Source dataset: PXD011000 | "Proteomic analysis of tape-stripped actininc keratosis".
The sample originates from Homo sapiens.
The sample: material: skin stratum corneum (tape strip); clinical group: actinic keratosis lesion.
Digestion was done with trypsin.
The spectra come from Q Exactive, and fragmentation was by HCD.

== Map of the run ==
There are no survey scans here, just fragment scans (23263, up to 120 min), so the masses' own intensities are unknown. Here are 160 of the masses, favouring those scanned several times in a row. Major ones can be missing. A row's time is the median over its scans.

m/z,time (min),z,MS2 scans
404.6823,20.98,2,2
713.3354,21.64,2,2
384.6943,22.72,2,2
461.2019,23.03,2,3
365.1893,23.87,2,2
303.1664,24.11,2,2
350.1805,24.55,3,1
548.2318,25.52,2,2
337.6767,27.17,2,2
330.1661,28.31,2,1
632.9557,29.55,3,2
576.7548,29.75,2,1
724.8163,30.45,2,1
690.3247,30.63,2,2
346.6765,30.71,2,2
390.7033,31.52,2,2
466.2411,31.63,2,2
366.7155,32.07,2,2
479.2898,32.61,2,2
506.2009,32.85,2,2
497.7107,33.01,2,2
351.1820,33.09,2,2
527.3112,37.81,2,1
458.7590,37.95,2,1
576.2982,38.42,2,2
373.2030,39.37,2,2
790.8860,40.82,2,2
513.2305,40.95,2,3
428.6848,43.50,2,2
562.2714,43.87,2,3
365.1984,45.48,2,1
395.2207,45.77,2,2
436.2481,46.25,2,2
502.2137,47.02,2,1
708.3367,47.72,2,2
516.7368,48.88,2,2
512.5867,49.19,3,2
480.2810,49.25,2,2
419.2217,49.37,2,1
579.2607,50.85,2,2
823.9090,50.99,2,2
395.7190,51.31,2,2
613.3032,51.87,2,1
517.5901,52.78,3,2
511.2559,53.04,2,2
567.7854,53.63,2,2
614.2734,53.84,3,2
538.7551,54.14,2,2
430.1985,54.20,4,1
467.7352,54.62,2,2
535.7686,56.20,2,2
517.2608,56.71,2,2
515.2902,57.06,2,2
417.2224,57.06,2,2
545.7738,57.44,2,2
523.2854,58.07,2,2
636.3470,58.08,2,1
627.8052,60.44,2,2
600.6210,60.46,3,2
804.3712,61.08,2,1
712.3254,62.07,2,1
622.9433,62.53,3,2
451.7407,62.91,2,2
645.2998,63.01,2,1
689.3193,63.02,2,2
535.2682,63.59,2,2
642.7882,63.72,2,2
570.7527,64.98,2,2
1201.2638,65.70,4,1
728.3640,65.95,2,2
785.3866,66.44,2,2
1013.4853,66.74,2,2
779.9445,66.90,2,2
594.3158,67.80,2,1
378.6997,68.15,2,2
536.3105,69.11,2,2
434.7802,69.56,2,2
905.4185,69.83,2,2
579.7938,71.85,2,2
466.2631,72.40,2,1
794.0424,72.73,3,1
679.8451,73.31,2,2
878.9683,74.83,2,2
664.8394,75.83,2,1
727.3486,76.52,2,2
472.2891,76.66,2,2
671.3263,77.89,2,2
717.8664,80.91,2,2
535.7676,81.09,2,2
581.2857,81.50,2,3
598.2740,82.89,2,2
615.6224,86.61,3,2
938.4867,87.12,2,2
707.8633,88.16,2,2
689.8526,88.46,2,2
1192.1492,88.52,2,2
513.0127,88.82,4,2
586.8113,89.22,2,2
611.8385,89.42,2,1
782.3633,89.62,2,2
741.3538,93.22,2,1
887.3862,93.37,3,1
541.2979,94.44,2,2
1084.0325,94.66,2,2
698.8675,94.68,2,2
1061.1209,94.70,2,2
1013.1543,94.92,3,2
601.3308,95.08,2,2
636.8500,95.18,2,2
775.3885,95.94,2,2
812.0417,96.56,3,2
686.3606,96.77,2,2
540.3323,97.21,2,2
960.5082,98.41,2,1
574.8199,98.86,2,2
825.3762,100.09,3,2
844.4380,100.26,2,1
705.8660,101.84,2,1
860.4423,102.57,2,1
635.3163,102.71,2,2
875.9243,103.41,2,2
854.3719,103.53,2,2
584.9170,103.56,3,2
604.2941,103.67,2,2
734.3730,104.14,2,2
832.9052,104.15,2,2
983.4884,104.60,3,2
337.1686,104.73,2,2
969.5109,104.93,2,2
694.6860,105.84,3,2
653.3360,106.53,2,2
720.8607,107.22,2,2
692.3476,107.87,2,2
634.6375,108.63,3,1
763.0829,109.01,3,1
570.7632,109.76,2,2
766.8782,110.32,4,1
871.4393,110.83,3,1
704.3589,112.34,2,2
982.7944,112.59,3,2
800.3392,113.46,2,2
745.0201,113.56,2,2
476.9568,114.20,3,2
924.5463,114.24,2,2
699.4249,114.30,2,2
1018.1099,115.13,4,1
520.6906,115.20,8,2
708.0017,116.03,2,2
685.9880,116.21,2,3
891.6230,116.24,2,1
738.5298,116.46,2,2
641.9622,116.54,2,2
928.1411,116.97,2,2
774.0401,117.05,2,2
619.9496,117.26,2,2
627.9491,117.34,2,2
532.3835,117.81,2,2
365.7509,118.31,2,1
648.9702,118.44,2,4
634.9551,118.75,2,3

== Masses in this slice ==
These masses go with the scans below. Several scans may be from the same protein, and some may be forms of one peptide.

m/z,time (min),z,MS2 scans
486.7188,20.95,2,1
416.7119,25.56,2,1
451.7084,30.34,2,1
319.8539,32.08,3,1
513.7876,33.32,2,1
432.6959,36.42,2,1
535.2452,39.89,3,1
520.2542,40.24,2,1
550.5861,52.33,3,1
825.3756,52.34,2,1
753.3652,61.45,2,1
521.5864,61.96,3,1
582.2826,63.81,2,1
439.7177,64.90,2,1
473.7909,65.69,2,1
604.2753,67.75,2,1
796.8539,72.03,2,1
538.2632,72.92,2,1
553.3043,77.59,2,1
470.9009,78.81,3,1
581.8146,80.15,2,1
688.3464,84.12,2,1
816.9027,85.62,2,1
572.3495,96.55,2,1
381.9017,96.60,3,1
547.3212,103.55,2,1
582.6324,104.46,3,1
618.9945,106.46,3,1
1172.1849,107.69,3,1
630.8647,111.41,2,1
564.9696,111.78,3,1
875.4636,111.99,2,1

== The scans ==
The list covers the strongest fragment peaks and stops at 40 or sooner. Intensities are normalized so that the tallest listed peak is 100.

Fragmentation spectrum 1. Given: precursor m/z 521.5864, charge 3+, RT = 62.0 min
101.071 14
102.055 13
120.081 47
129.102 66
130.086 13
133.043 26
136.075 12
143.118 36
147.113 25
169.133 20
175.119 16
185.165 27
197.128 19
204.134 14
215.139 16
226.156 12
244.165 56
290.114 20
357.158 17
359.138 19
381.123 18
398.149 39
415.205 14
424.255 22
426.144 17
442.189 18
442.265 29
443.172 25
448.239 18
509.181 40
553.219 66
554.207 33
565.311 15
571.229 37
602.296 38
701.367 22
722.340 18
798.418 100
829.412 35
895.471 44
Interpretation: [Carbamidomethyl]-QPC[Carbamidomethyl]QPPPVC[Carbamidomethyl]PTPK
Probability: 65%
Also possible: something else 35%
Protein: Small proline-rich protein 2E (SPRR2E, P22531) (or a close relative), if the peptide is right
Ions assigned: 798.418 (y(7)); 553.219 (b(4)-H2O); 129.102 (y(1)-H2O); 244.165 (y(2)); 895.471 (y(8)); 602.296 (y(5)); 571.229 (b(4)); 554.207 (b(4)-NH3); 442.265 (y(4)); 133.043 (imm C(cam)); 147.113 (y(1)); 443.172 (b(3)); 424.255 (y(4)-H2O); 701.367 (y(6)); 169.133 (internal PV-CO); 359.138 (internal C[Carbamidomethyl]PT); 197.128 (internal PV); 448.239 (y(8)++); 426.144 (b(3)-NH3); 357.158 (internal PVC[Carbamidomethyl]); 101.071 (imm Q); 130.086 (y(1)-NH3); 226.156 (y(2)-H2O)

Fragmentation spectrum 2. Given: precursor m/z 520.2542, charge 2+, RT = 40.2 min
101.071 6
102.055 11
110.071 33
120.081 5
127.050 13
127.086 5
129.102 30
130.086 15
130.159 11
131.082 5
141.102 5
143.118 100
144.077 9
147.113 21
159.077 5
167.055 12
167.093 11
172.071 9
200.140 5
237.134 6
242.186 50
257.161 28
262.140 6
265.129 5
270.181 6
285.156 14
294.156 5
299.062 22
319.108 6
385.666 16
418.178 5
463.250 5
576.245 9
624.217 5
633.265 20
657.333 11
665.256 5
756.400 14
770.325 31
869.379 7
Interpretation: [Carbamidomethyl]-LVHGGPC[Carbamidomethyl]DK
Probability: 70%
Also possible: something else 30%
Protein: Kallikrein-6 (KLK6, Q92876), if the peptide is right
Ions assigned: 143.118 (a(1)); 242.186 (a(2)); 110.071 (imm H); 770.325 (y(7)); 129.102 (y(1)-H2O); 147.113 (y(1)); 633.265 (y(6)); 385.666 (y(7)++); 130.086 (y(1)-NH3); 576.245 (y(5)); 270.181 (b(2)); 262.140 (y(2)); 237.134 (internal VH); 294.156 (internal VHG)

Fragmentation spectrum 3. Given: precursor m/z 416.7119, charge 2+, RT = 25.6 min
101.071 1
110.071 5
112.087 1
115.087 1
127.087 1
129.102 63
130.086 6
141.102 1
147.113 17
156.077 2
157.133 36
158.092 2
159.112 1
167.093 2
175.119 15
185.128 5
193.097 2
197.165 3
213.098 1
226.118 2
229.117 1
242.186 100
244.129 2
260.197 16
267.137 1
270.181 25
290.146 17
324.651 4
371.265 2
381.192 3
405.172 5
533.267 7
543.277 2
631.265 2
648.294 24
Interpretation: AIDKDDR
Probability: 99%
Protein: Desmocollin-3 (DSC3, Q14574)
Ions assigned: 157.133 (a(2)); 648.294 (y(5)); 290.146 (y(2)); 175.119 (y(1)); 533.267 (y(4)); 185.128 (b(2)); 405.172 (y(3)); 324.651 (y(5)++); 381.192 (y(6)++); 158.092 (y(1)-NH3); 631.265 (y(5)-NH3); 543.277 (b(5)); 267.137 (y(4)++); 112.087 (imm R-NH3)

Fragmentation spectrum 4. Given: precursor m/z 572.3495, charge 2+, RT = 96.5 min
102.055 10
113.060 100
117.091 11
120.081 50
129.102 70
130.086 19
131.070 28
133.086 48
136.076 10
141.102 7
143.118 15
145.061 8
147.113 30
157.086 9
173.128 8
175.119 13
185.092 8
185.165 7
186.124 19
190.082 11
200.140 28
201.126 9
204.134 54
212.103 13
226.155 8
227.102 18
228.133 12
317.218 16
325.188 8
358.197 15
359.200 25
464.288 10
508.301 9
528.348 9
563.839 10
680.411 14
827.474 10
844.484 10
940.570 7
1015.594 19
Interpretation: KPNLQVFLGK
Probability: 99%
Protein: Kallikrein-6 (KLK6, Q92876)
Ions assigned: 129.102 (y(1)-H2O); 204.134 (y(2)); 120.081 (imm F); 147.113 (y(1)); 1015.594 (y(9)); 186.124 (y(2)-H2O); 130.086 (y(1)-NH3); 317.218 (y(3)); 680.411 (b(6)); 563.839 (prec-NH3++); 827.474 (b(7)); 464.288 (y(4)); 508.301 (y(9)++); 226.155 (b(2)); 325.188 (internal PNL); 940.570 (b(8))

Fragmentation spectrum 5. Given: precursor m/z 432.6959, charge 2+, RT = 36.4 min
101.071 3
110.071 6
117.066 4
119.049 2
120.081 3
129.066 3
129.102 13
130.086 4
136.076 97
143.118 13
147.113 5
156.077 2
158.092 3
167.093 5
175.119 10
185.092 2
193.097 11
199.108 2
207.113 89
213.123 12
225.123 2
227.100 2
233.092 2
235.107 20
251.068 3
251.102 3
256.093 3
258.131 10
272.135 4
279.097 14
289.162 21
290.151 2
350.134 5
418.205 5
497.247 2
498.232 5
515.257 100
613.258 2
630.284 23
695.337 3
Interpretation: AYDPENR
Probability: 99%
Protein: Desmocollin-3 (DSC3, Q14574) (or a close relative)
Ions assigned: 515.257 (y(4)); 136.076 (imm Y); 207.113 (a(2)); 630.284 (y(5)); 289.162 (y(2)); 235.107 (b(2)); 279.097 (internal YD); 258.131 (y(4)++); 175.119 (y(1)); 498.232 (y(4)-NH3); 350.134 (b(3)); 418.205 (y(3)); 272.135 (y(2)-NH3); 158.092 (y(1)-NH3); 251.102 (internal YD-CO); 613.258 (y(5)-NH3); 497.247 (y(4)-H2O)

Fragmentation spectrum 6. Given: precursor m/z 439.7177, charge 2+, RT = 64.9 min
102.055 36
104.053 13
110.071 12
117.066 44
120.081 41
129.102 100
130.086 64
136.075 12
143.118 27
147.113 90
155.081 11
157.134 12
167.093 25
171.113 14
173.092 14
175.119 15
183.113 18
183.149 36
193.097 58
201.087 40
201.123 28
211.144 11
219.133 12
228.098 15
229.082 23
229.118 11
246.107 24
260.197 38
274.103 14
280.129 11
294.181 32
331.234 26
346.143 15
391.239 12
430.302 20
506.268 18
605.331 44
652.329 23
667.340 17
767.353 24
Interpretation: [Carbamidomethyl]-SEVDMLK
Probability: 60%
Also possible: SE[Carbamidomethyl]VDMLK 10%; something else 30%
The fragments leave the site open.
Protein: Annexin A2 (ANXA2, P07355) (or a close relative), if the peptide is right
Ions assigned for the leading candidate: 129.102 (y(1)-H2O); 147.113 (y(1)); 130.086 (y(1)-NH3); 117.066 (a(1)); 605.331 (y(5)); 260.197 (y(2)); 102.055 (imm E); 246.107 (a(2)); 506.268 (y(4)); 346.143 (internal VDM); 274.103 (b(2)); 104.053 (imm M); 391.239 (y(3))

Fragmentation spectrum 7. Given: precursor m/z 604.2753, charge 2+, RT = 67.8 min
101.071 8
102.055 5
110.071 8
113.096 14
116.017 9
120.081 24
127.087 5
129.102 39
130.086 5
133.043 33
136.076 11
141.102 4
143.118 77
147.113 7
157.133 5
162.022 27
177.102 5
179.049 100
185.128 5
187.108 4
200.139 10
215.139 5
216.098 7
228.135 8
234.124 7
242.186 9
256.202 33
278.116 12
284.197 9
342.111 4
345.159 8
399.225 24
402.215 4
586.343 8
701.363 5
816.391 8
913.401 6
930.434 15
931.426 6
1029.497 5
Interpretation: KIC[Carbamidomethyl]ALDDNVC[Carbamidomethyl]
Probability: 99%
Protein: Proteasome subunit alpha type-7 (PSMA7, O14818)
Ions assigned: 179.049 (y(1)); 133.043 (imm C(cam)); 930.434 (b(8)); 278.116 (y(2)); 242.186 (b(2)); 816.391 (b(7)); 345.159 (internal IC[Carbamidomethyl]A); 586.343 (b(5)); 913.401 (b(8)-NH3); 1029.497 (b(9)); 701.363 (b(6)); 402.215 (b(3))

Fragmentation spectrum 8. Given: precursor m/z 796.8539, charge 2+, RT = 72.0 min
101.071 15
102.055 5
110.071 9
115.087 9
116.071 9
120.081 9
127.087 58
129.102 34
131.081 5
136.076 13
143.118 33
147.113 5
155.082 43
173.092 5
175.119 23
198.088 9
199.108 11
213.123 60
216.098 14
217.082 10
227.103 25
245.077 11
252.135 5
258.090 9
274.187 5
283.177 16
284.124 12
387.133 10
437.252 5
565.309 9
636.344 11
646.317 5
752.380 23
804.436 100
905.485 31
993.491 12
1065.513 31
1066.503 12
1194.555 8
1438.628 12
Interpretation: DEGPEC[Carbamidomethyl]TPAAQYVR
Probability: 99%
Protein: Desmocollin-3 (DSC3, Q14574)
Ions assigned: 804.436 (y(7)); 1065.513 (y(9)); 905.485 (y(8)); 175.119 (y(1)); 101.071 (imm Q); 136.076 (imm Y); 284.124 (internal EGP); 245.077 (b(2)); 636.344 (y(5)); 217.082 (a(2)); 387.133 (internal PEC[Carbamidomethyl]); 565.309 (y(4)); 1194.555 (y(10)); 102.055 (imm E); 274.187 (y(2)); 437.252 (y(3))

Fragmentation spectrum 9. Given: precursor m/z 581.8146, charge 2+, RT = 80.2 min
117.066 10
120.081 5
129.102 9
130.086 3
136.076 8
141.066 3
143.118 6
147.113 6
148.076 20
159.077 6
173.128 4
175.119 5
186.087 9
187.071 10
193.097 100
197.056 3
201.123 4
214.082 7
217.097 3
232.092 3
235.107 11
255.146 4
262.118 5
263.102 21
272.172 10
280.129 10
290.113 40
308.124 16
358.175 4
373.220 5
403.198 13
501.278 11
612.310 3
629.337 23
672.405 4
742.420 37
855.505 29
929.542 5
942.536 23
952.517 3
Interpretation: [Carbamidomethyl]-YSILQQTPR
Probability: 85%
Also possible: something else 15%
Protein: Desmocollin-3 (DSC3, Q14574)
Ions assigned: 193.097 (a(1)); 290.113 (b(2)-H2O); 742.420 (y(6)); 855.505 (y(7)); 942.536 (y(8)); 629.337 (y(5)); 308.124 (b(2)); 403.198 (b(3)-H2O); 501.278 (y(4)); 280.129 (a(2)); 272.172 (y(2)); 136.076 (imm Y); 373.220 (y(3)); 175.119 (y(1)); 173.128 (internal SI-CO); 358.175 (internal QQT); 255.146 (y(2)-NH3); 201.123 (internal SI); 612.310 (y(5)-NH3)

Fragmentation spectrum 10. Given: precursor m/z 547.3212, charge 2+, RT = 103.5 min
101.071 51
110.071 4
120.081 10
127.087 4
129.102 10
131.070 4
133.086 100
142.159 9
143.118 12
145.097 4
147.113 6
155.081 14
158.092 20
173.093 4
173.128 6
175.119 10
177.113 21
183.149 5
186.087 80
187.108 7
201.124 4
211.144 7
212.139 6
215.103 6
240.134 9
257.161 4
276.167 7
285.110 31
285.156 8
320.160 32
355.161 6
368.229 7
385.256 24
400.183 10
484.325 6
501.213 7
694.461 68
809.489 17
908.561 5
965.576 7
Interpretation: [Carbamidomethyl]-AGVDPLVPLR
Probability: 85%
Also possible: something else 15%
Protein: N-acetyl-D-glucosamine kinase (NAGK, Q9UJ70)
Ions assigned: 186.087 (b(2)); 694.461 (y(6)); 101.071 (a(1)); 385.256 (y(3)); 158.092 (a(2)); 809.489 (y(7)); 400.183 (b(4)); 175.119 (y(1)); 285.156 (b(3)); 187.108 (internal VD-CO); 368.229 (y(3)-NH3); 965.576 (y(9)); 211.144 (internal PL); 484.325 (y(4)); 215.103 (internal VD); 183.149 (internal PL-CO); 908.561 (y(8)); 257.161 (a(3))

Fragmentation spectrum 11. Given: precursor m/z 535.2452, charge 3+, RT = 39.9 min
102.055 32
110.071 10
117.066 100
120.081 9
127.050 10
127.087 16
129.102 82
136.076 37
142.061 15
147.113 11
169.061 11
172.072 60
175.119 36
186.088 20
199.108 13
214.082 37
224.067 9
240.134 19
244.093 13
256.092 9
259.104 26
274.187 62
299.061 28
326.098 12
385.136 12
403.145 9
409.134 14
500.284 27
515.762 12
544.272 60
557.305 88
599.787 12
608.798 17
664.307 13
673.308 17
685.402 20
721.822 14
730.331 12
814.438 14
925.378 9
Interpretation: [Carbamidomethyl]-SNEEGSEEKGPEVR
Probability: 85%
Also possible: something else 15%
Protein: 14-3-3 protein sigma (SFN, P31947)
Ions assigned: 117.066 (a(1)); 557.305 (y(5)); 274.187 (y(2)); 544.272 (y(10)++); 175.119 (y(1)); 102.055 (imm E); 500.284 (y(4)); 259.104 (b(2)); 685.402 (y(6)); 608.798 (y(11)++); 673.308 (y(12)++); 721.822 (y(13)-NH3++); 814.438 (y(7)); 664.307 (y(12)-H2O++); 244.093 (internal NE); 599.787 (y(11)-H2O++); 730.331 (y(13)++); 515.762 (y(9)++); 403.145 (internal EEGS)

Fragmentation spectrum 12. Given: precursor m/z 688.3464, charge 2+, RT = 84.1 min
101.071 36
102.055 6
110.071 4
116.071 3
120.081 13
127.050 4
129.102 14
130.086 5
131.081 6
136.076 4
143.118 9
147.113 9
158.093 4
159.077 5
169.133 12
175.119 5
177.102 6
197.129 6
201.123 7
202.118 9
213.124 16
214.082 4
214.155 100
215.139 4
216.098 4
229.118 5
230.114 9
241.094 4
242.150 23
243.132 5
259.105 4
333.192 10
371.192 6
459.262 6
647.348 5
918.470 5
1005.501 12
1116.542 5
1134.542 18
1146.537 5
Interpretation: [Carbamidomethyl]-ALESGDVNTVWK
Probability: 65%
Also possible: something else 35%
Protein: Ras GTPase-activating-like protein IQGAP1 (IQGAP1, P46940), if the peptide is right
Ions assigned: 214.155 (a(2)); 101.071 (a(1)); 242.150 (b(2)); 1134.542 (y(10)); 129.102 (y(1)-H2O); 1005.501 (y(9)); 333.192 (y(2)); 147.113 (y(1)); 201.123 (internal TV); 102.055 (imm E); 371.192 (b(3)); 243.132 (internal LE); 1116.542 (y(10)-H2O); 918.470 (y(8)); 130.086 (y(1)-NH3); 647.348 (y(5)); 215.139 (internal LE-CO); 216.098 (internal NT)

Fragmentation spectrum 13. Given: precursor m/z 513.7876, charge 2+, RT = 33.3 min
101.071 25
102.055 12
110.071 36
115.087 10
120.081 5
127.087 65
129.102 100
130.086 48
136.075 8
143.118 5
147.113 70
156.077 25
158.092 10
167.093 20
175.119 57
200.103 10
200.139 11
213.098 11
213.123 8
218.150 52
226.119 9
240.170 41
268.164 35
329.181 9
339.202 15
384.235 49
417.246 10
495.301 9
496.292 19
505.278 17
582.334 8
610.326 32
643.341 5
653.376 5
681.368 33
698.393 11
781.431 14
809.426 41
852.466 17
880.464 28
Interpretation: RVQPEAQAK
Probability: 99%
Protein: Proteasome activator complex subunit 1 (PSME1, Q06323)
Ions assigned: 129.102 (y(1)-H2O); 147.113 (y(1)); 218.150 (y(2)); 384.235 (b(3)); 130.086 (y(1)-NH3); 809.426 (b(7)); 681.368 (b(6)); 610.326 (b(5)); 880.464 (b(8)); 101.071 (imm Q); 852.466 (a(8)); 505.278 (prec-NH3++); 781.431 (a(7)); 102.055 (imm E); 200.139 (y(2)-H2O); 417.246 (y(4)); 200.103 (internal AQ); 329.181 (y(3)-NH3); 226.119 (internal QP); 582.334 (a(5)); 653.376 (a(6)); 643.341 (y(6))

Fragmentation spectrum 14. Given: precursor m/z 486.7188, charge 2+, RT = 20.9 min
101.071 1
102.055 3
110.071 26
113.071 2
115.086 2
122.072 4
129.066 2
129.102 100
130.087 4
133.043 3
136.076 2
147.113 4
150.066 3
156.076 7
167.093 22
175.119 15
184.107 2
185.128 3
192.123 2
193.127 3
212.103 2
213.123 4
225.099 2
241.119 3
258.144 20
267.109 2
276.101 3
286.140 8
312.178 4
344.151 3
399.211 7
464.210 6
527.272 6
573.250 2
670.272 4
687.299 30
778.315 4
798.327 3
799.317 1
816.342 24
Interpretation: [Carbamidomethyl]-VEC[Carbamidomethyl]QSHR
Probability: 85%
Also possible: something else 15%
Protein: Proteasome subunit alpha type-7 (PSMA7, O14818)
Ions assigned: 129.102 (a(1)); 687.299 (y(5)); 110.071 (imm H); 816.342 (y(6)); 258.144 (a(2)); 175.119 (y(1)); 286.140 (b(2)); 399.211 (y(3)); 527.272 (y(4)); 670.272 (y(5)-NH3); 312.178 (y(2)); 798.327 (b(6)); 102.055 (imm E); 344.151 (y(5)++); 133.043 (imm C(cam)); 225.099 (internal SH); 799.317 (y(6)-NH3); 101.071 (imm Q)

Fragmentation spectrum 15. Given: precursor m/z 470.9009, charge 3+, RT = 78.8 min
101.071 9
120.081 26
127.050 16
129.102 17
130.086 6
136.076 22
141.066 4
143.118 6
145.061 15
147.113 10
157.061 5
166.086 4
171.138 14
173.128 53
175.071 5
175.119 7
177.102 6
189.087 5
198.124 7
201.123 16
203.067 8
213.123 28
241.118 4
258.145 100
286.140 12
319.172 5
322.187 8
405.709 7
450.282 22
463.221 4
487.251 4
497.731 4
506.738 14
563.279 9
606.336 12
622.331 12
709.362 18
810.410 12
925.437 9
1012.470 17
Interpretation: [Carbamidomethyl]-DIISDTSGDFRK
Probability: 65%
Also possible: D[Carbamidomethyl]IISDTSGDFRK 5%; something else 30%
The fragments leave the site open.
Protein: Annexin A2 (ANXA2, P07355) (or a close relative), if the peptide is right
Ions assigned for the leading candidate: 258.145 (a(2)); 173.128 (internal IS-CO); 120.081 (imm F); 450.282 (y(3)); 709.362 (y(6)); 129.102 (y(1)-H2O); 1012.470 (y(9)); 201.123 (internal IS); 145.061 (a(1)); 506.738 (y(9)++); 622.331 (y(5)); 286.140 (b(2)); 810.410 (y(7)); 147.113 (y(1)); 563.279 (y(10)++); 925.437 (y(8)); 203.067 (internal SD); 405.709 (y(7)++); 130.086 (y(1)-NH3); 189.087 (internal TS); 175.071 (internal SD-CO); 463.221 (y(8)++); 497.731 (y(9)-H2O++)

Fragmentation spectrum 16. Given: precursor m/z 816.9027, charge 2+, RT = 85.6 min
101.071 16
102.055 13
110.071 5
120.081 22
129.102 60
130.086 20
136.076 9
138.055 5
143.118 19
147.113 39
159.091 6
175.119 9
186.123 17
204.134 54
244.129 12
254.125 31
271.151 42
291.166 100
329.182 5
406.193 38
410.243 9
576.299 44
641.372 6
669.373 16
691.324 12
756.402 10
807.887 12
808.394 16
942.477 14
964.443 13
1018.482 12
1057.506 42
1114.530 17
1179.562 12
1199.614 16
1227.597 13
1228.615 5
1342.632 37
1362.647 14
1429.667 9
Interpretation: NRPTSISWDGLDSGK
Probability: 99%
Protein: Phosphatidylethanolamine-binding protein 1 (PEBP1, P30086)
Ions assigned: 291.166 (y(3)); 129.102 (y(1)-H2O); 204.134 (y(2)); 576.299 (y(6)); 271.151 (b(2)); 1057.506 (b(9)); 147.113 (y(1)); 406.193 (y(4)); 1342.632 (b(12)); 254.125 (b(2)-NH3); 130.086 (y(1)-NH3); 1114.530 (b(10)); 186.123 (y(2)-H2O); 1199.614 (a(11)); 669.373 (b(6)); 808.394 (prec-NH3++); 1362.647 (y(13)); 942.477 (b(8)); 1227.597 (b(11)); 964.443 (y(9)); 807.887 (prec-H2O++); 691.324 (y(7)); 756.402 (b(7)); 1429.667 (b(13)); 641.372 (a(6)); 159.091 (imm W)

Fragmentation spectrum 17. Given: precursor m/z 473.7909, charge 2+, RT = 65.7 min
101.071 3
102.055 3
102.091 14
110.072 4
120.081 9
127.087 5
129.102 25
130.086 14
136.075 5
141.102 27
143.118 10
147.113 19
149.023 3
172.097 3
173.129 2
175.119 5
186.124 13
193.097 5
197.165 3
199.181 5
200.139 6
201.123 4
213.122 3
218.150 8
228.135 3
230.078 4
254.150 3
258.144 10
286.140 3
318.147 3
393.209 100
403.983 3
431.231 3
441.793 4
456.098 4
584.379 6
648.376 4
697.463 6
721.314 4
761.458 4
Interpretation: [Carbamidomethyl]-KLM[Oxidation]VALAK
Probability: 85%
Also possible: something else 15%
Protein: Annexin A2 (ANXA2, P07355) (or a close relative)
Ions assigned: 129.102 (y(1)-H2O); 147.113 (y(1)); 130.086 (y(1)-NH3); 186.124 (b(1)); 218.150 (y(2)); 200.139 (y(2)-H2O); 584.379 (y(6)-CH4SO); 697.463 (y(7)-CH4SO); 761.458 (y(7)); 441.793 (prec-CH4SO++); 201.123 (y(2)-NH3); 648.376 (y(6))

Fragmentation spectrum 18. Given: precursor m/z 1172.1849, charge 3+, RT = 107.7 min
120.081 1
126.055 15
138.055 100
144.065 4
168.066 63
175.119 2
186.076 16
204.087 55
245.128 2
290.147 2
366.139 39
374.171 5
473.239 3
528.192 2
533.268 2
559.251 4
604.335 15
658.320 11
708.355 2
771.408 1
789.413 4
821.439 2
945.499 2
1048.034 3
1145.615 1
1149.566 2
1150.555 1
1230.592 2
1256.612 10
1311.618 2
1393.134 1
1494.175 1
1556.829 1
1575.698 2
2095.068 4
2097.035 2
Interpretation: NELYN[Glycan:HexNAc4Hex5]ITVLAIDKDDR
Probability: 90%
Protein: Desmocollin-3 (DSC3, Q14574)
Ions assigned: 138.055 (HexNAc fragment oxonium); 168.066 (HexNAc-2H2O oxonium); 204.087 (HexNAc oxonium); 366.139 (HexHexNAc oxonium); 186.076 (HexNAc-H2O oxonium); 144.065 (HexNAc fragment oxonium); 2095.068 (Y1); 1048.034 (Y1++); 528.192 (Hex2HexNAc oxonium); 290.147 (y(2)); 175.119 (y(1)); 945.499 (y(8)); 1311.618 (Y4++); 1149.566 (Y2++); 533.268 (y(4)); 1230.592 (Y3++); 1145.615 (y(10))

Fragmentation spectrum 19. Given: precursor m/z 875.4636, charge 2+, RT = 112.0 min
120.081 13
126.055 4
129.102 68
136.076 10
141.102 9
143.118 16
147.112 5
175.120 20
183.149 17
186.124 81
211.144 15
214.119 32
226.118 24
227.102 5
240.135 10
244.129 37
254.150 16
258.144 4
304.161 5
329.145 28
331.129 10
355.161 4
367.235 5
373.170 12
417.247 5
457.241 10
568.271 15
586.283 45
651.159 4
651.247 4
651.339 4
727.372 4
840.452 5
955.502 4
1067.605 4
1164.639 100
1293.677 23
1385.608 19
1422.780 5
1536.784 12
Interpretation: [Carbamidomethyl]-GVDKEPLNLFYIER
Probability: 75%
Also possible: something else 25%
Protein: Desmocollin-3 (DSC3, Q14574), if the peptide is right
Ions assigned: 1164.639 (y(9)); 186.124 (a(2)); 586.283 (b(5)); 244.129 (internal DK); 214.119 (b(2)); 329.145 (b(3)); 1293.677 (y(10)); 175.120 (y(1)); 183.149 (internal PL-CO); 211.144 (internal PL); 568.271 (b(5)-H2O); 120.081 (imm F); 373.170 (internal DKE); 1536.784 (y(12)); 136.076 (imm Y); 240.135 (internal KE-H2O); 457.241 (b(4)); 227.102 (internal EP); 840.452 (y(6)); 417.247 (y(3)); 304.161 (y(2)); 355.161 (internal DKE-H2O); 727.372 (y(5)); 258.144 (internal KE); 1067.605 (y(8))

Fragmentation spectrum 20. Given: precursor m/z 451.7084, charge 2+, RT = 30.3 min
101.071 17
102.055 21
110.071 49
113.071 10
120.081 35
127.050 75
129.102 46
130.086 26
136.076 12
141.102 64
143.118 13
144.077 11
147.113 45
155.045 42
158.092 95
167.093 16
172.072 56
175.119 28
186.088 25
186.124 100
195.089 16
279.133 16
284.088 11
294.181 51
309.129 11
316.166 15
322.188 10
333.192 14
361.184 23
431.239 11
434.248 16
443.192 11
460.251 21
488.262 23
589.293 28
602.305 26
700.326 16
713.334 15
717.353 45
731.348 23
Interpretation: GNENGHFK
Probability: 99%
Protein: Desmocollin-3 (DSC3, Q14574)
Ions assigned: 172.072 (b(2)); 294.181 (y(2)); 110.071 (imm H); 129.102 (y(1)-H2O); 147.113 (y(1)); 155.045 (b(2)-NH3); 120.081 (imm F); 602.305 (y(5)); 130.086 (y(1)-NH3); 488.262 (y(4)); 731.348 (y(6)); 102.055 (imm E); 713.334 (y(6)-H2O); 443.192 (prec-NH3++); 284.088 (b(3)-NH3); 431.239 (y(3)); 309.129 (internal NGH); 144.077 (a(2))

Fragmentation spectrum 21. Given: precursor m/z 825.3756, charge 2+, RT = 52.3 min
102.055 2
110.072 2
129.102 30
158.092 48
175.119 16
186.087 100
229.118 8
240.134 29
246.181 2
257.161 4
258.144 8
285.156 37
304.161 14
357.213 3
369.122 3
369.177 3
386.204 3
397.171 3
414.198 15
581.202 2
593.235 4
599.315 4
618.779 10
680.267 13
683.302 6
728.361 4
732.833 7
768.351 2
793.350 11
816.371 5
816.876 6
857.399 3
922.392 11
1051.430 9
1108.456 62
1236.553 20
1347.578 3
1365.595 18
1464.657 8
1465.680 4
Interpretation: [Carbamidomethyl]-GAVEKGEELSC[Carbamidomethyl]EER
Probability: 90%
Protein: 14-3-3 protein sigma (SFN, P31947)
Ions assigned: 186.087 (b(2)); 1108.456 (y(9)); 158.092 (a(2)); 285.156 (b(3)); 240.134 (internal EK-H2O); 1236.553 (y(10)); 1365.595 (y(11)); 175.119 (y(1)); 414.198 (b(4)); 304.161 (y(2)); 680.267 (y(5)); 793.350 (y(6)); 922.392 (y(7)); 618.779 (y(10)++); 1051.430 (y(8)); 258.144 (internal EK); 229.118 (internal VE); 1464.657 (y(12)); 732.833 (y(12)++); 683.302 (y(11)++); 816.876 (prec-H2O++ M+1); 816.371 (prec-H2O++); 257.161 (a(3)); 599.315 (b(6)); 593.235 (y(4)); 728.361 (b(7)); 386.204 (a(4)); 857.399 (b(8)); 1347.578 (y(11)-H2O); 357.213 (internal VEK); 768.351 (y(13)++); 102.055 (imm E)

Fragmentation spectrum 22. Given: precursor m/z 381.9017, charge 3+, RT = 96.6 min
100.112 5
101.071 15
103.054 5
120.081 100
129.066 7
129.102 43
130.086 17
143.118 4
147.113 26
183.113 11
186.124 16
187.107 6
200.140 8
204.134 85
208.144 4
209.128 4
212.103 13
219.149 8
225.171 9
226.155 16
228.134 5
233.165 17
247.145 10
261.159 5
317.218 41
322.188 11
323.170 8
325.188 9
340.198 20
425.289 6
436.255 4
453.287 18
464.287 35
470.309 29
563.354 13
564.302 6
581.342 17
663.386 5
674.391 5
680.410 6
Same neutral mass as scan 4, at another charge and at about the same time. Shared peaks include that scan's b(2), b(6), y(1), y(2), y(3) and y(4).
Interpretation: KPNLQVFLGK
Probability: 99%
Protein: Kallikrein-6 (KLK6, Q92876)
Ions assigned: 120.081 (imm F); 204.134 (y(2)); 129.102 (y(1)-H2O); 317.218 (y(3)); 464.287 (y(4)); 147.113 (y(1)); 340.198 (b(3)); 453.287 (b(4)); 130.086 (y(1)-NH3); 233.165 (internal FL-CO); 581.342 (b(5)); 186.124 (y(2)-H2O); 226.155 (b(2)); 101.071 (imm Q); 563.354 (y(5)); 212.103 (internal PN); 322.188 (b(3)-H2O); 247.145 (internal VF); 325.188 (internal PNL); 219.149 (internal VF-CO); 200.140 (internal NL-CO); 323.170 (b(3)-NH3); 680.410 (b(6)); 187.107 (y(2)-NH3); 425.289 (a(4)); 261.159 (internal FL); 663.386 (b(6)-NH3); 228.134 (internal NL); 674.391 (y(6)-NH3); 209.128 (b(2)-NH3); 208.144 (b(2)-H2O); 436.255 (b(4)-NH3)

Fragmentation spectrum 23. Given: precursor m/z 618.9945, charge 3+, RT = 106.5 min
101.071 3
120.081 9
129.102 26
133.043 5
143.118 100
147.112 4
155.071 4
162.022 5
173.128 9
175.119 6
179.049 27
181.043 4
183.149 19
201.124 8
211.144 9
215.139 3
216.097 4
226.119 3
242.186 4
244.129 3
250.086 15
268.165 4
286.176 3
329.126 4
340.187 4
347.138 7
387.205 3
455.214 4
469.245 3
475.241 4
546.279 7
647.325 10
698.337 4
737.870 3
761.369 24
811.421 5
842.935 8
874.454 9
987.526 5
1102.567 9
Interpretation: [Carbamidomethyl]-IPIEDKDLINTANWR
Probability: 90%
Protein: Desmocollin-3 (DSC3, Q14574)
Ions assigned: 143.118 (a(1)); 761.369 (y(6)); 183.149 (internal PI-CO); 647.325 (y(5)); 211.144 (internal PI); 874.454 (y(7)); 1102.567 (y(9)); 842.935 (y(14)++); 546.279 (y(4)); 175.119 (y(1)); 455.214 (internal PIED); 340.187 (internal PIE); 268.165 (b(2)); 475.241 (y(3)); 698.337 (internal PIEDKD); 216.097 (internal NT); 244.129 (internal DK); 737.870 (y(12)++)

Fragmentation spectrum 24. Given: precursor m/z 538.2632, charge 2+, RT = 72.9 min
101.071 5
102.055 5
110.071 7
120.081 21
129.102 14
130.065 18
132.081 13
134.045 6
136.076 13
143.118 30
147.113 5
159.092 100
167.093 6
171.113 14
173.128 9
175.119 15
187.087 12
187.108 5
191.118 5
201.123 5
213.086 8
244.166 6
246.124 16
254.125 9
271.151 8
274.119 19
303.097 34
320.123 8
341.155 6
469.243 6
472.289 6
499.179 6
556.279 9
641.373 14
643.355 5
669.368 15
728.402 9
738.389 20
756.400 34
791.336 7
Compared with scan 16, the neutral mass is about 557.28 Da lighter. Recurring here: that scan's b(2), b(6) and b(7). Moved by the same mass: that scan's y(7) to 134.045 (y(1) here).
Interpretation: NRPTSISWD
Probability: 99%
Protein: Phosphatidylethanolamine-binding protein 1 (PEBP1, P30086)
Ions assigned: 159.092 (imm W); 756.400 (b(7)); 738.389 (b(7)-H2O); 669.368 (b(6)); 641.373 (a(6)); 556.279 (b(5)); 728.402 (a(7)); 254.125 (b(2)-NH3); 320.123 (y(2)); 271.151 (b(2)); 134.045 (y(1))

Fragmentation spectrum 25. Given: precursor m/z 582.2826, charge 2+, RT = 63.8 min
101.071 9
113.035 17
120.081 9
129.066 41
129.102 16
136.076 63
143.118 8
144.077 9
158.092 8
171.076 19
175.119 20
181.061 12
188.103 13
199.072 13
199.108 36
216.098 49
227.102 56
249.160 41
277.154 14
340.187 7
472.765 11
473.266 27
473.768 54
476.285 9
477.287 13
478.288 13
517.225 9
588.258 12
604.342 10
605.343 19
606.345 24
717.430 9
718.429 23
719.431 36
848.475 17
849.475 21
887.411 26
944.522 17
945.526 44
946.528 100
Interpretation: not identified

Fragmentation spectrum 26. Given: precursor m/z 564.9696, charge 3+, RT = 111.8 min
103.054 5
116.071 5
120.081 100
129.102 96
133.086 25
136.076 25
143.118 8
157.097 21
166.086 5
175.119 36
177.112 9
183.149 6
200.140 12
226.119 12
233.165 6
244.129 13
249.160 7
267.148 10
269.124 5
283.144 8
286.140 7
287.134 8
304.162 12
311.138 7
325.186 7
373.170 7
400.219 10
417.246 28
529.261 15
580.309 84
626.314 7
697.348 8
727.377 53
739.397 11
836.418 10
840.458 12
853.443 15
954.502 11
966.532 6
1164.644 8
Interpretation: GVDKEPLNLFYIER
Probability: 99%
Protein: Desmocollin-3 (DSC3, Q14574)
Ions assigned: 120.081 (imm F); 129.102 (a(2)); 580.309 (y(4)); 727.377 (y(5)); 175.119 (y(1)); 417.246 (y(3)); 136.076 (imm Y); 157.097 (b(2)); 853.443 (b(8)); 529.261 (b(5)); 244.129 (a(3)); 304.162 (y(2)); 840.458 (y(6)); 739.397 (b(7)); 954.502 (y(7)); 836.418 (b(8)-NH3); 400.219 (b(4)); 1164.644 (y(9)); 287.134 (y(2)-NH3); 283.144 (internal FY-CO); 626.314 (b(6)); 373.170 (internal DKE); 311.138 (internal FY); 325.186 (internal PLN); 966.532 (b(9))

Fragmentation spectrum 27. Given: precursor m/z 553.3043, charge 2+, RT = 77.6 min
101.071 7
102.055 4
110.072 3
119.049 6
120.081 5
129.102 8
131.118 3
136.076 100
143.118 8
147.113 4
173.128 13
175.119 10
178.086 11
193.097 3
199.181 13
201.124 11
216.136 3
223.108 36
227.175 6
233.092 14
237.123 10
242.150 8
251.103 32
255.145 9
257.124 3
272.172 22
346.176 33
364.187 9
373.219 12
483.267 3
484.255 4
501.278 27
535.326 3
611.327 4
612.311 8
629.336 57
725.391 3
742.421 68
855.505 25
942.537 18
Compared with scan 9, the neutral mass is about 57.02 Da lighter. Recurring here: scan 9's y(1), y(2), y(3), y(4), y(5), y(6), y(7) and y(8). Moved by the same mass: scan 9's b(2) to 251.103.
Interpretation: YSILQQTPR
Probability: 99%
Protein: Desmocollin-3 (DSC3, Q14574)
Ions assigned: 136.076 (imm Y); 742.421 (y(6)); 629.336 (y(5)); 223.108 (a(2)); 346.176 (b(3)-H2O); 251.103 (b(2)); 501.278 (y(4)); 855.505 (y(7)); 272.172 (y(2)); 942.537 (y(8)); 233.092 (b(2)-H2O); 173.128 (internal SI-CO); 199.181 (internal IL-CO); 373.219 (y(3)); 201.124 (internal SI); 175.119 (y(1)); 255.145 (y(2)-NH3); 364.187 (b(3)); 242.150 (internal LQ); 612.311 (y(5)-NH3); 101.071 (imm Q); 227.175 (internal IL); 611.327 (y(5)-H2O); 484.255 (y(4)-NH3); 483.267 (y(4)-H2O); 725.391 (y(6)-NH3); 257.124 (internal QQ)

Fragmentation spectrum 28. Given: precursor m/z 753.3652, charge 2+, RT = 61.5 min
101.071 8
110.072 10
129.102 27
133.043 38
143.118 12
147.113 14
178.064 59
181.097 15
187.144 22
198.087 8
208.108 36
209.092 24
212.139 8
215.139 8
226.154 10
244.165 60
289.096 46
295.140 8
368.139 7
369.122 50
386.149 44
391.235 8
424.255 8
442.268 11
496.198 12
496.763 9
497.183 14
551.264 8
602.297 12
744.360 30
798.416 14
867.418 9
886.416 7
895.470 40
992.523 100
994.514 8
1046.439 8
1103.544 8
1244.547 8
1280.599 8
Interpretation: QPC[Carbamidomethyl]QPPPVC[Carbamidomethyl]PTPK
Probability: 99%
Protein: Small proline-rich protein 2E (SPRR2E, P22531) (or a close relative)
Ions assigned: 992.523 (y(9)); 244.165 (y(2)); 369.122 (b(3)-NH3); 289.096 (internal C[Carbamidomethyl]Q); 386.149 (b(3)); 895.470 (y(8)); 133.043 (imm C(cam)); 208.108 (b(2)-H2O); 744.360 (prec-H2O++); 129.102 (y(1)-H2O); 209.092 (b(2)-NH3); 147.113 (y(1)); 497.183 (b(4)-NH3); 798.416 (y(7)); 496.198 (b(4)-H2O); 602.297 (y(5)); 442.268 (y(4)); 226.154 (y(2)-H2O); 496.763 (y(9)++); 424.255 (y(4)-H2O); 1103.544 (y(10)-NH3); 551.264 (internal PPPVC[Carbamidomethyl]); 1244.547 (b(11)-H2O); 1280.599 (y(11)); 101.071 (a(1)); 391.235 (internal PPPV); 368.139 (b(3)-H2O); 886.416 (b(8)-H2O)

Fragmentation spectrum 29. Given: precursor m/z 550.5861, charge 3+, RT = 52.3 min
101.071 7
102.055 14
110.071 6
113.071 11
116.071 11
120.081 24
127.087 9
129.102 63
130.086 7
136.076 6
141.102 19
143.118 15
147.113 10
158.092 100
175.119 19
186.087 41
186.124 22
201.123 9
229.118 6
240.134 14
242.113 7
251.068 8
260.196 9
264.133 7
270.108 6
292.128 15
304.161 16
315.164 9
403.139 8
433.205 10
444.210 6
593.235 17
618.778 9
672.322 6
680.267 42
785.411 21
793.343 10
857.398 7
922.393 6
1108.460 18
The same neutral mass as scan 21, in a different charge state and at about the same time. Shared peaks include that scan's y(1), y(2), y(4), y(5), y(6), y(7), y(9) and y(10)++.
Interpretation: [Carbamidomethyl]-GAVEKGEELSC[Carbamidomethyl]EER
Probability: 75%
Also possible: something else 25%
Protein: 14-3-3 protein sigma (SFN, P31947), if the peptide is right
Ions assigned: 158.092 (a(2)); 680.267 (y(5)); 186.087 (b(2)); 186.124 (internal KG); 175.119 (y(1)); 1108.460 (y(9)); 593.235 (y(4)); 304.161 (y(2)); 102.055 (imm E); 433.205 (y(3)); 793.343 (y(6)); 618.778 (y(10)++); 315.164 (internal EKG); 201.123 (internal LS); 857.398 (b(8)); 444.210 (internal EKGE); 229.118 (internal VE); 922.393 (y(7))

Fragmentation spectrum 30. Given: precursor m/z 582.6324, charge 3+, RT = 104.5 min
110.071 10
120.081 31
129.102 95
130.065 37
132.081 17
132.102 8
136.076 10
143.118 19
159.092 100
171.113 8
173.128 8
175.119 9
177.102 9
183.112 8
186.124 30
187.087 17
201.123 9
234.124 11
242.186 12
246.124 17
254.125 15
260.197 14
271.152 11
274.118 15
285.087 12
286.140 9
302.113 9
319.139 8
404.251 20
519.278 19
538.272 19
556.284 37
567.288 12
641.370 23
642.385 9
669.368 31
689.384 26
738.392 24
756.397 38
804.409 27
Compared with scan 16, this peptide measures about 113.08 Da heavier. Recurring here: that scan's b(2), b(6) and b(7). Shifted by that mass: that scan's y(1) to 260.197 (y(2) here), y(3) to 404.251 (y(4) here), y(4) to 519.278 (y(5) here), y(6) to 689.384 (y(7) here), y(7) to 804.409 (y(8) here).
Interpretation: NRPTSISWDGLDSGKL
Probability: 99%
Protein: Phosphatidylethanolamine-binding protein 1 (PEBP1, P30086)
Ions assigned: 159.092 (imm W); 756.397 (b(7)); 556.284 (b(5)); 669.368 (b(6)); 186.124 (internal GK); 804.409 (y(8)); 689.384 (y(7)); 738.392 (b(7)-H2O); 641.370 (a(6)); 404.251 (y(4)); 538.272 (b(5)-H2O); 519.278 (y(5)); 143.118 (internal GL-CO); 246.124 (internal SW-CO); 254.125 (b(2)-NH3); 274.118 (internal SW); 260.197 (y(2)); 242.186 (y(2)-H2O); 271.152 (b(2)); 201.123 (internal SI); 302.113 (internal WD); 286.140 (internal PTS); 183.112 (internal SI-H2O); 173.128 (internal SI-CO); 171.113 (internal GL); 132.102 (y(1))

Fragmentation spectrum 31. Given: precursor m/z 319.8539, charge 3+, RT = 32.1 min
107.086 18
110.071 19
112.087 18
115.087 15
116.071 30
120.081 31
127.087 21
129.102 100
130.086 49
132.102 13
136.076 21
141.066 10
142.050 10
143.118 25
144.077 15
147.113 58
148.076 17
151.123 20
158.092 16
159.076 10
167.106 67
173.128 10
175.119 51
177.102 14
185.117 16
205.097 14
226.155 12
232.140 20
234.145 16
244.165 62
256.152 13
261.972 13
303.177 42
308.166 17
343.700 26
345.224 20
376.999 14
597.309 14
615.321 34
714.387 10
Interpretation: [Carbamidomethyl]-RKGTDVPK
Probability: 25%
Also possible: something else 75%
Protein: Annexin A2 (ANXA2, P07355) (or a close relative), if the peptide is right
Ions assigned: 129.102 (y(1)-H2O); 244.165 (y(2)); 147.113 (y(1)); 130.086 (y(1)-NH3); 615.321 (b(5)); 112.087 (imm R-NH3); 308.166 (b(5)++); 597.309 (b(5)-H2O); 226.155 (y(2)-H2O); 714.387 (b(6))

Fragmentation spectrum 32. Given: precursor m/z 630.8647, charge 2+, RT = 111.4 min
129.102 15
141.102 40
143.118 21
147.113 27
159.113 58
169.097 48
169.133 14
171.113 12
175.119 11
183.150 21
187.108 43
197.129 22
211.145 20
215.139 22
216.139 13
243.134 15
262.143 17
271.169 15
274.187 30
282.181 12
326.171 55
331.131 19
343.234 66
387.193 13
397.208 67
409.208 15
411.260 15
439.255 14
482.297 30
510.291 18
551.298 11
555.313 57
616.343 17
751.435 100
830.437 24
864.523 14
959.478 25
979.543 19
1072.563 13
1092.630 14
Interpretation: APLDIPVPDPVK
Probability: 99%
Protein: Proteasome activator complex subunit 1 (PSME1, Q06323)
Ions assigned: 751.435 (y(7)); 397.208 (b(4)); 343.234 (y(3)); 555.313 (y(5)); 326.171 (internal PLD); 169.097 (b(2)); 141.102 (a(2)); 482.297 (a(5)); 147.113 (y(1)); 197.129 (internal PV); 183.150 (internal PL-CO); 211.145 (internal PL); 979.543 (y(9)); 510.291 (b(5)); 129.102 (y(1)-H2O); 409.208 (internal PVPD); 1092.630 (y(10)); 864.523 (y(8)); 169.133 (internal PV-CO); 439.255 (internal PLDI); 282.181 (b(3))

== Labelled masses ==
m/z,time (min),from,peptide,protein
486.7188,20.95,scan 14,[Carbamidomethyl]-VEC[Carbamidomethyl]QSHR,PSMA7
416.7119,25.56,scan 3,AIDKDDR,DSC3
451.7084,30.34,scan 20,GNENGHFK,DSC3
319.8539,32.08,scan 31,[Carbamidomethyl]-RKGTDVPK (only a guess),"ANXA2 (or a close relative), if the peptide is right"
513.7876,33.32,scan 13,RVQPEAQAK,PSME1
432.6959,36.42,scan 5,AYDPENR,DSC3 (or a close relative)
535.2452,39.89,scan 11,[Carbamidomethyl]-SNEEGSEEKGPEVR,SFN
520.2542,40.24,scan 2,[Carbamidomethyl]-LVHGGPC[Carbamidomethyl]DK (uncertain),"KLK6, if the peptide is right"
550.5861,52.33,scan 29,[Carbamidomethyl]-GAVEKGEELSC[Carbamidomethyl]EER (uncertain),"SFN, if the peptide is right"
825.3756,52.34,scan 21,[Carbamidomethyl]-GAVEKGEELSC[Carbamidomethyl]EER,SFN
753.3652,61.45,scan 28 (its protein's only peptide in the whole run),QPC[Carbamidomethyl]QPPPVC[Carbamidomethyl]PTPK,SPRR2E (or a close relative) (rests on one peptide)
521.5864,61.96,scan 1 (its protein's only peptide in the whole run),[Carbamidomethyl]-QPC[Carbamidomethyl]QPPPVC[Carbamidomethyl]PTPK (uncertain),"SPRR2E (or a close relative), if the peptide is right (rests on one peptide)"
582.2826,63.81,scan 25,no label,-
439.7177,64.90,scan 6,[Carbamidomethyl]-SEVDMLK (uncertain),"ANXA2 (or a close relative), if the peptide is right"
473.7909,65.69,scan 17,[Carbamidomethyl]-KLM[Oxidation]VALAK,ANXA2 (or a close relative)
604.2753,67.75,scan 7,KIC[Carbamidomethyl]ALDDNVC[Carbamidomethyl],PSMA7
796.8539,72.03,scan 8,DEGPEC[Carbamidomethyl]TPAAQYVR,DSC3
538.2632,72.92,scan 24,NRPTSISWD,PEBP1
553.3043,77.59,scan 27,YSILQQTPR,DSC3
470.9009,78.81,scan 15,[Carbamidomethyl]-DIISDTSGDFRK (uncertain),"ANXA2 (or a close relative), if the peptide is right"
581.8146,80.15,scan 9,[Carbamidomethyl]-YSILQQTPR,DSC3
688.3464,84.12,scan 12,[Carbamidomethyl]-ALESGDVNTVWK (uncertain),"IQGAP1, if the peptide is right"
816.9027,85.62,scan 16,NRPTSISWDGLDSGK,PEBP1
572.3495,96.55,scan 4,KPNLQVFLGK,KLK6
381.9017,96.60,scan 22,KPNLQVFLGK,KLK6
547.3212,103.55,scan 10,[Carbamidomethyl]-AGVDPLVPLR,NAGK
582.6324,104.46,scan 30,NRPTSISWDGLDSGKL,PEBP1
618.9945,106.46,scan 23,[Carbamidomethyl]-IPIEDKDLINTANWR,DSC3
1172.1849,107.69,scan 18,NELYN[Glycan:HexNAc4Hex5]ITVLAIDKDDR,DSC3
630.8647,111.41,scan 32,APLDIPVPDPVK,PSME1
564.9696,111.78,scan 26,GVDKEPLNLFYIER,DSC3
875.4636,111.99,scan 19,[Carbamidomethyl]-GVDKEPLNLFYIER (uncertain),"DSC3, if the peptide is right"

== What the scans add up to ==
- Scans 3, 5, 8, 9, 18, 20, 23, 26 and 27: 8 peptides of Desmocollin-3 (DSC3, Q14574). These scans cover residues 177-190, 282-290, 376-390, 398-405, 466-479, 495-501 and 542-557 of its 896 residues. 1 of the peptides could also come from a close relative. Scan 19 may belong here too.
- Scans 7 and 14: 2 peptides of Proteasome subunit alpha type-7 (PSMA7, O14818). These scans cover residues 61-70 and 89-95 of its 248 residues.
- Scans 11 and 21: 2 peptides of 14-3-3 protein sigma (SFN, P31947). These scans cover residues 28-41 and 69-82 of its 248 residues. Scan 29 may belong here too.
- Scans 13 and 32: 2 peptides of Proteasome activator complex subunit 1 (PSME1, Q06323). These scans cover residues 5-13 and 59-70 of its 249 residues.
- Scans 16, 24 and 30: 3 peptides of Phosphatidylethanolamine-binding protein 1 (PEBP1, P30086). These scans cover residues 48-63 of its 187 residues.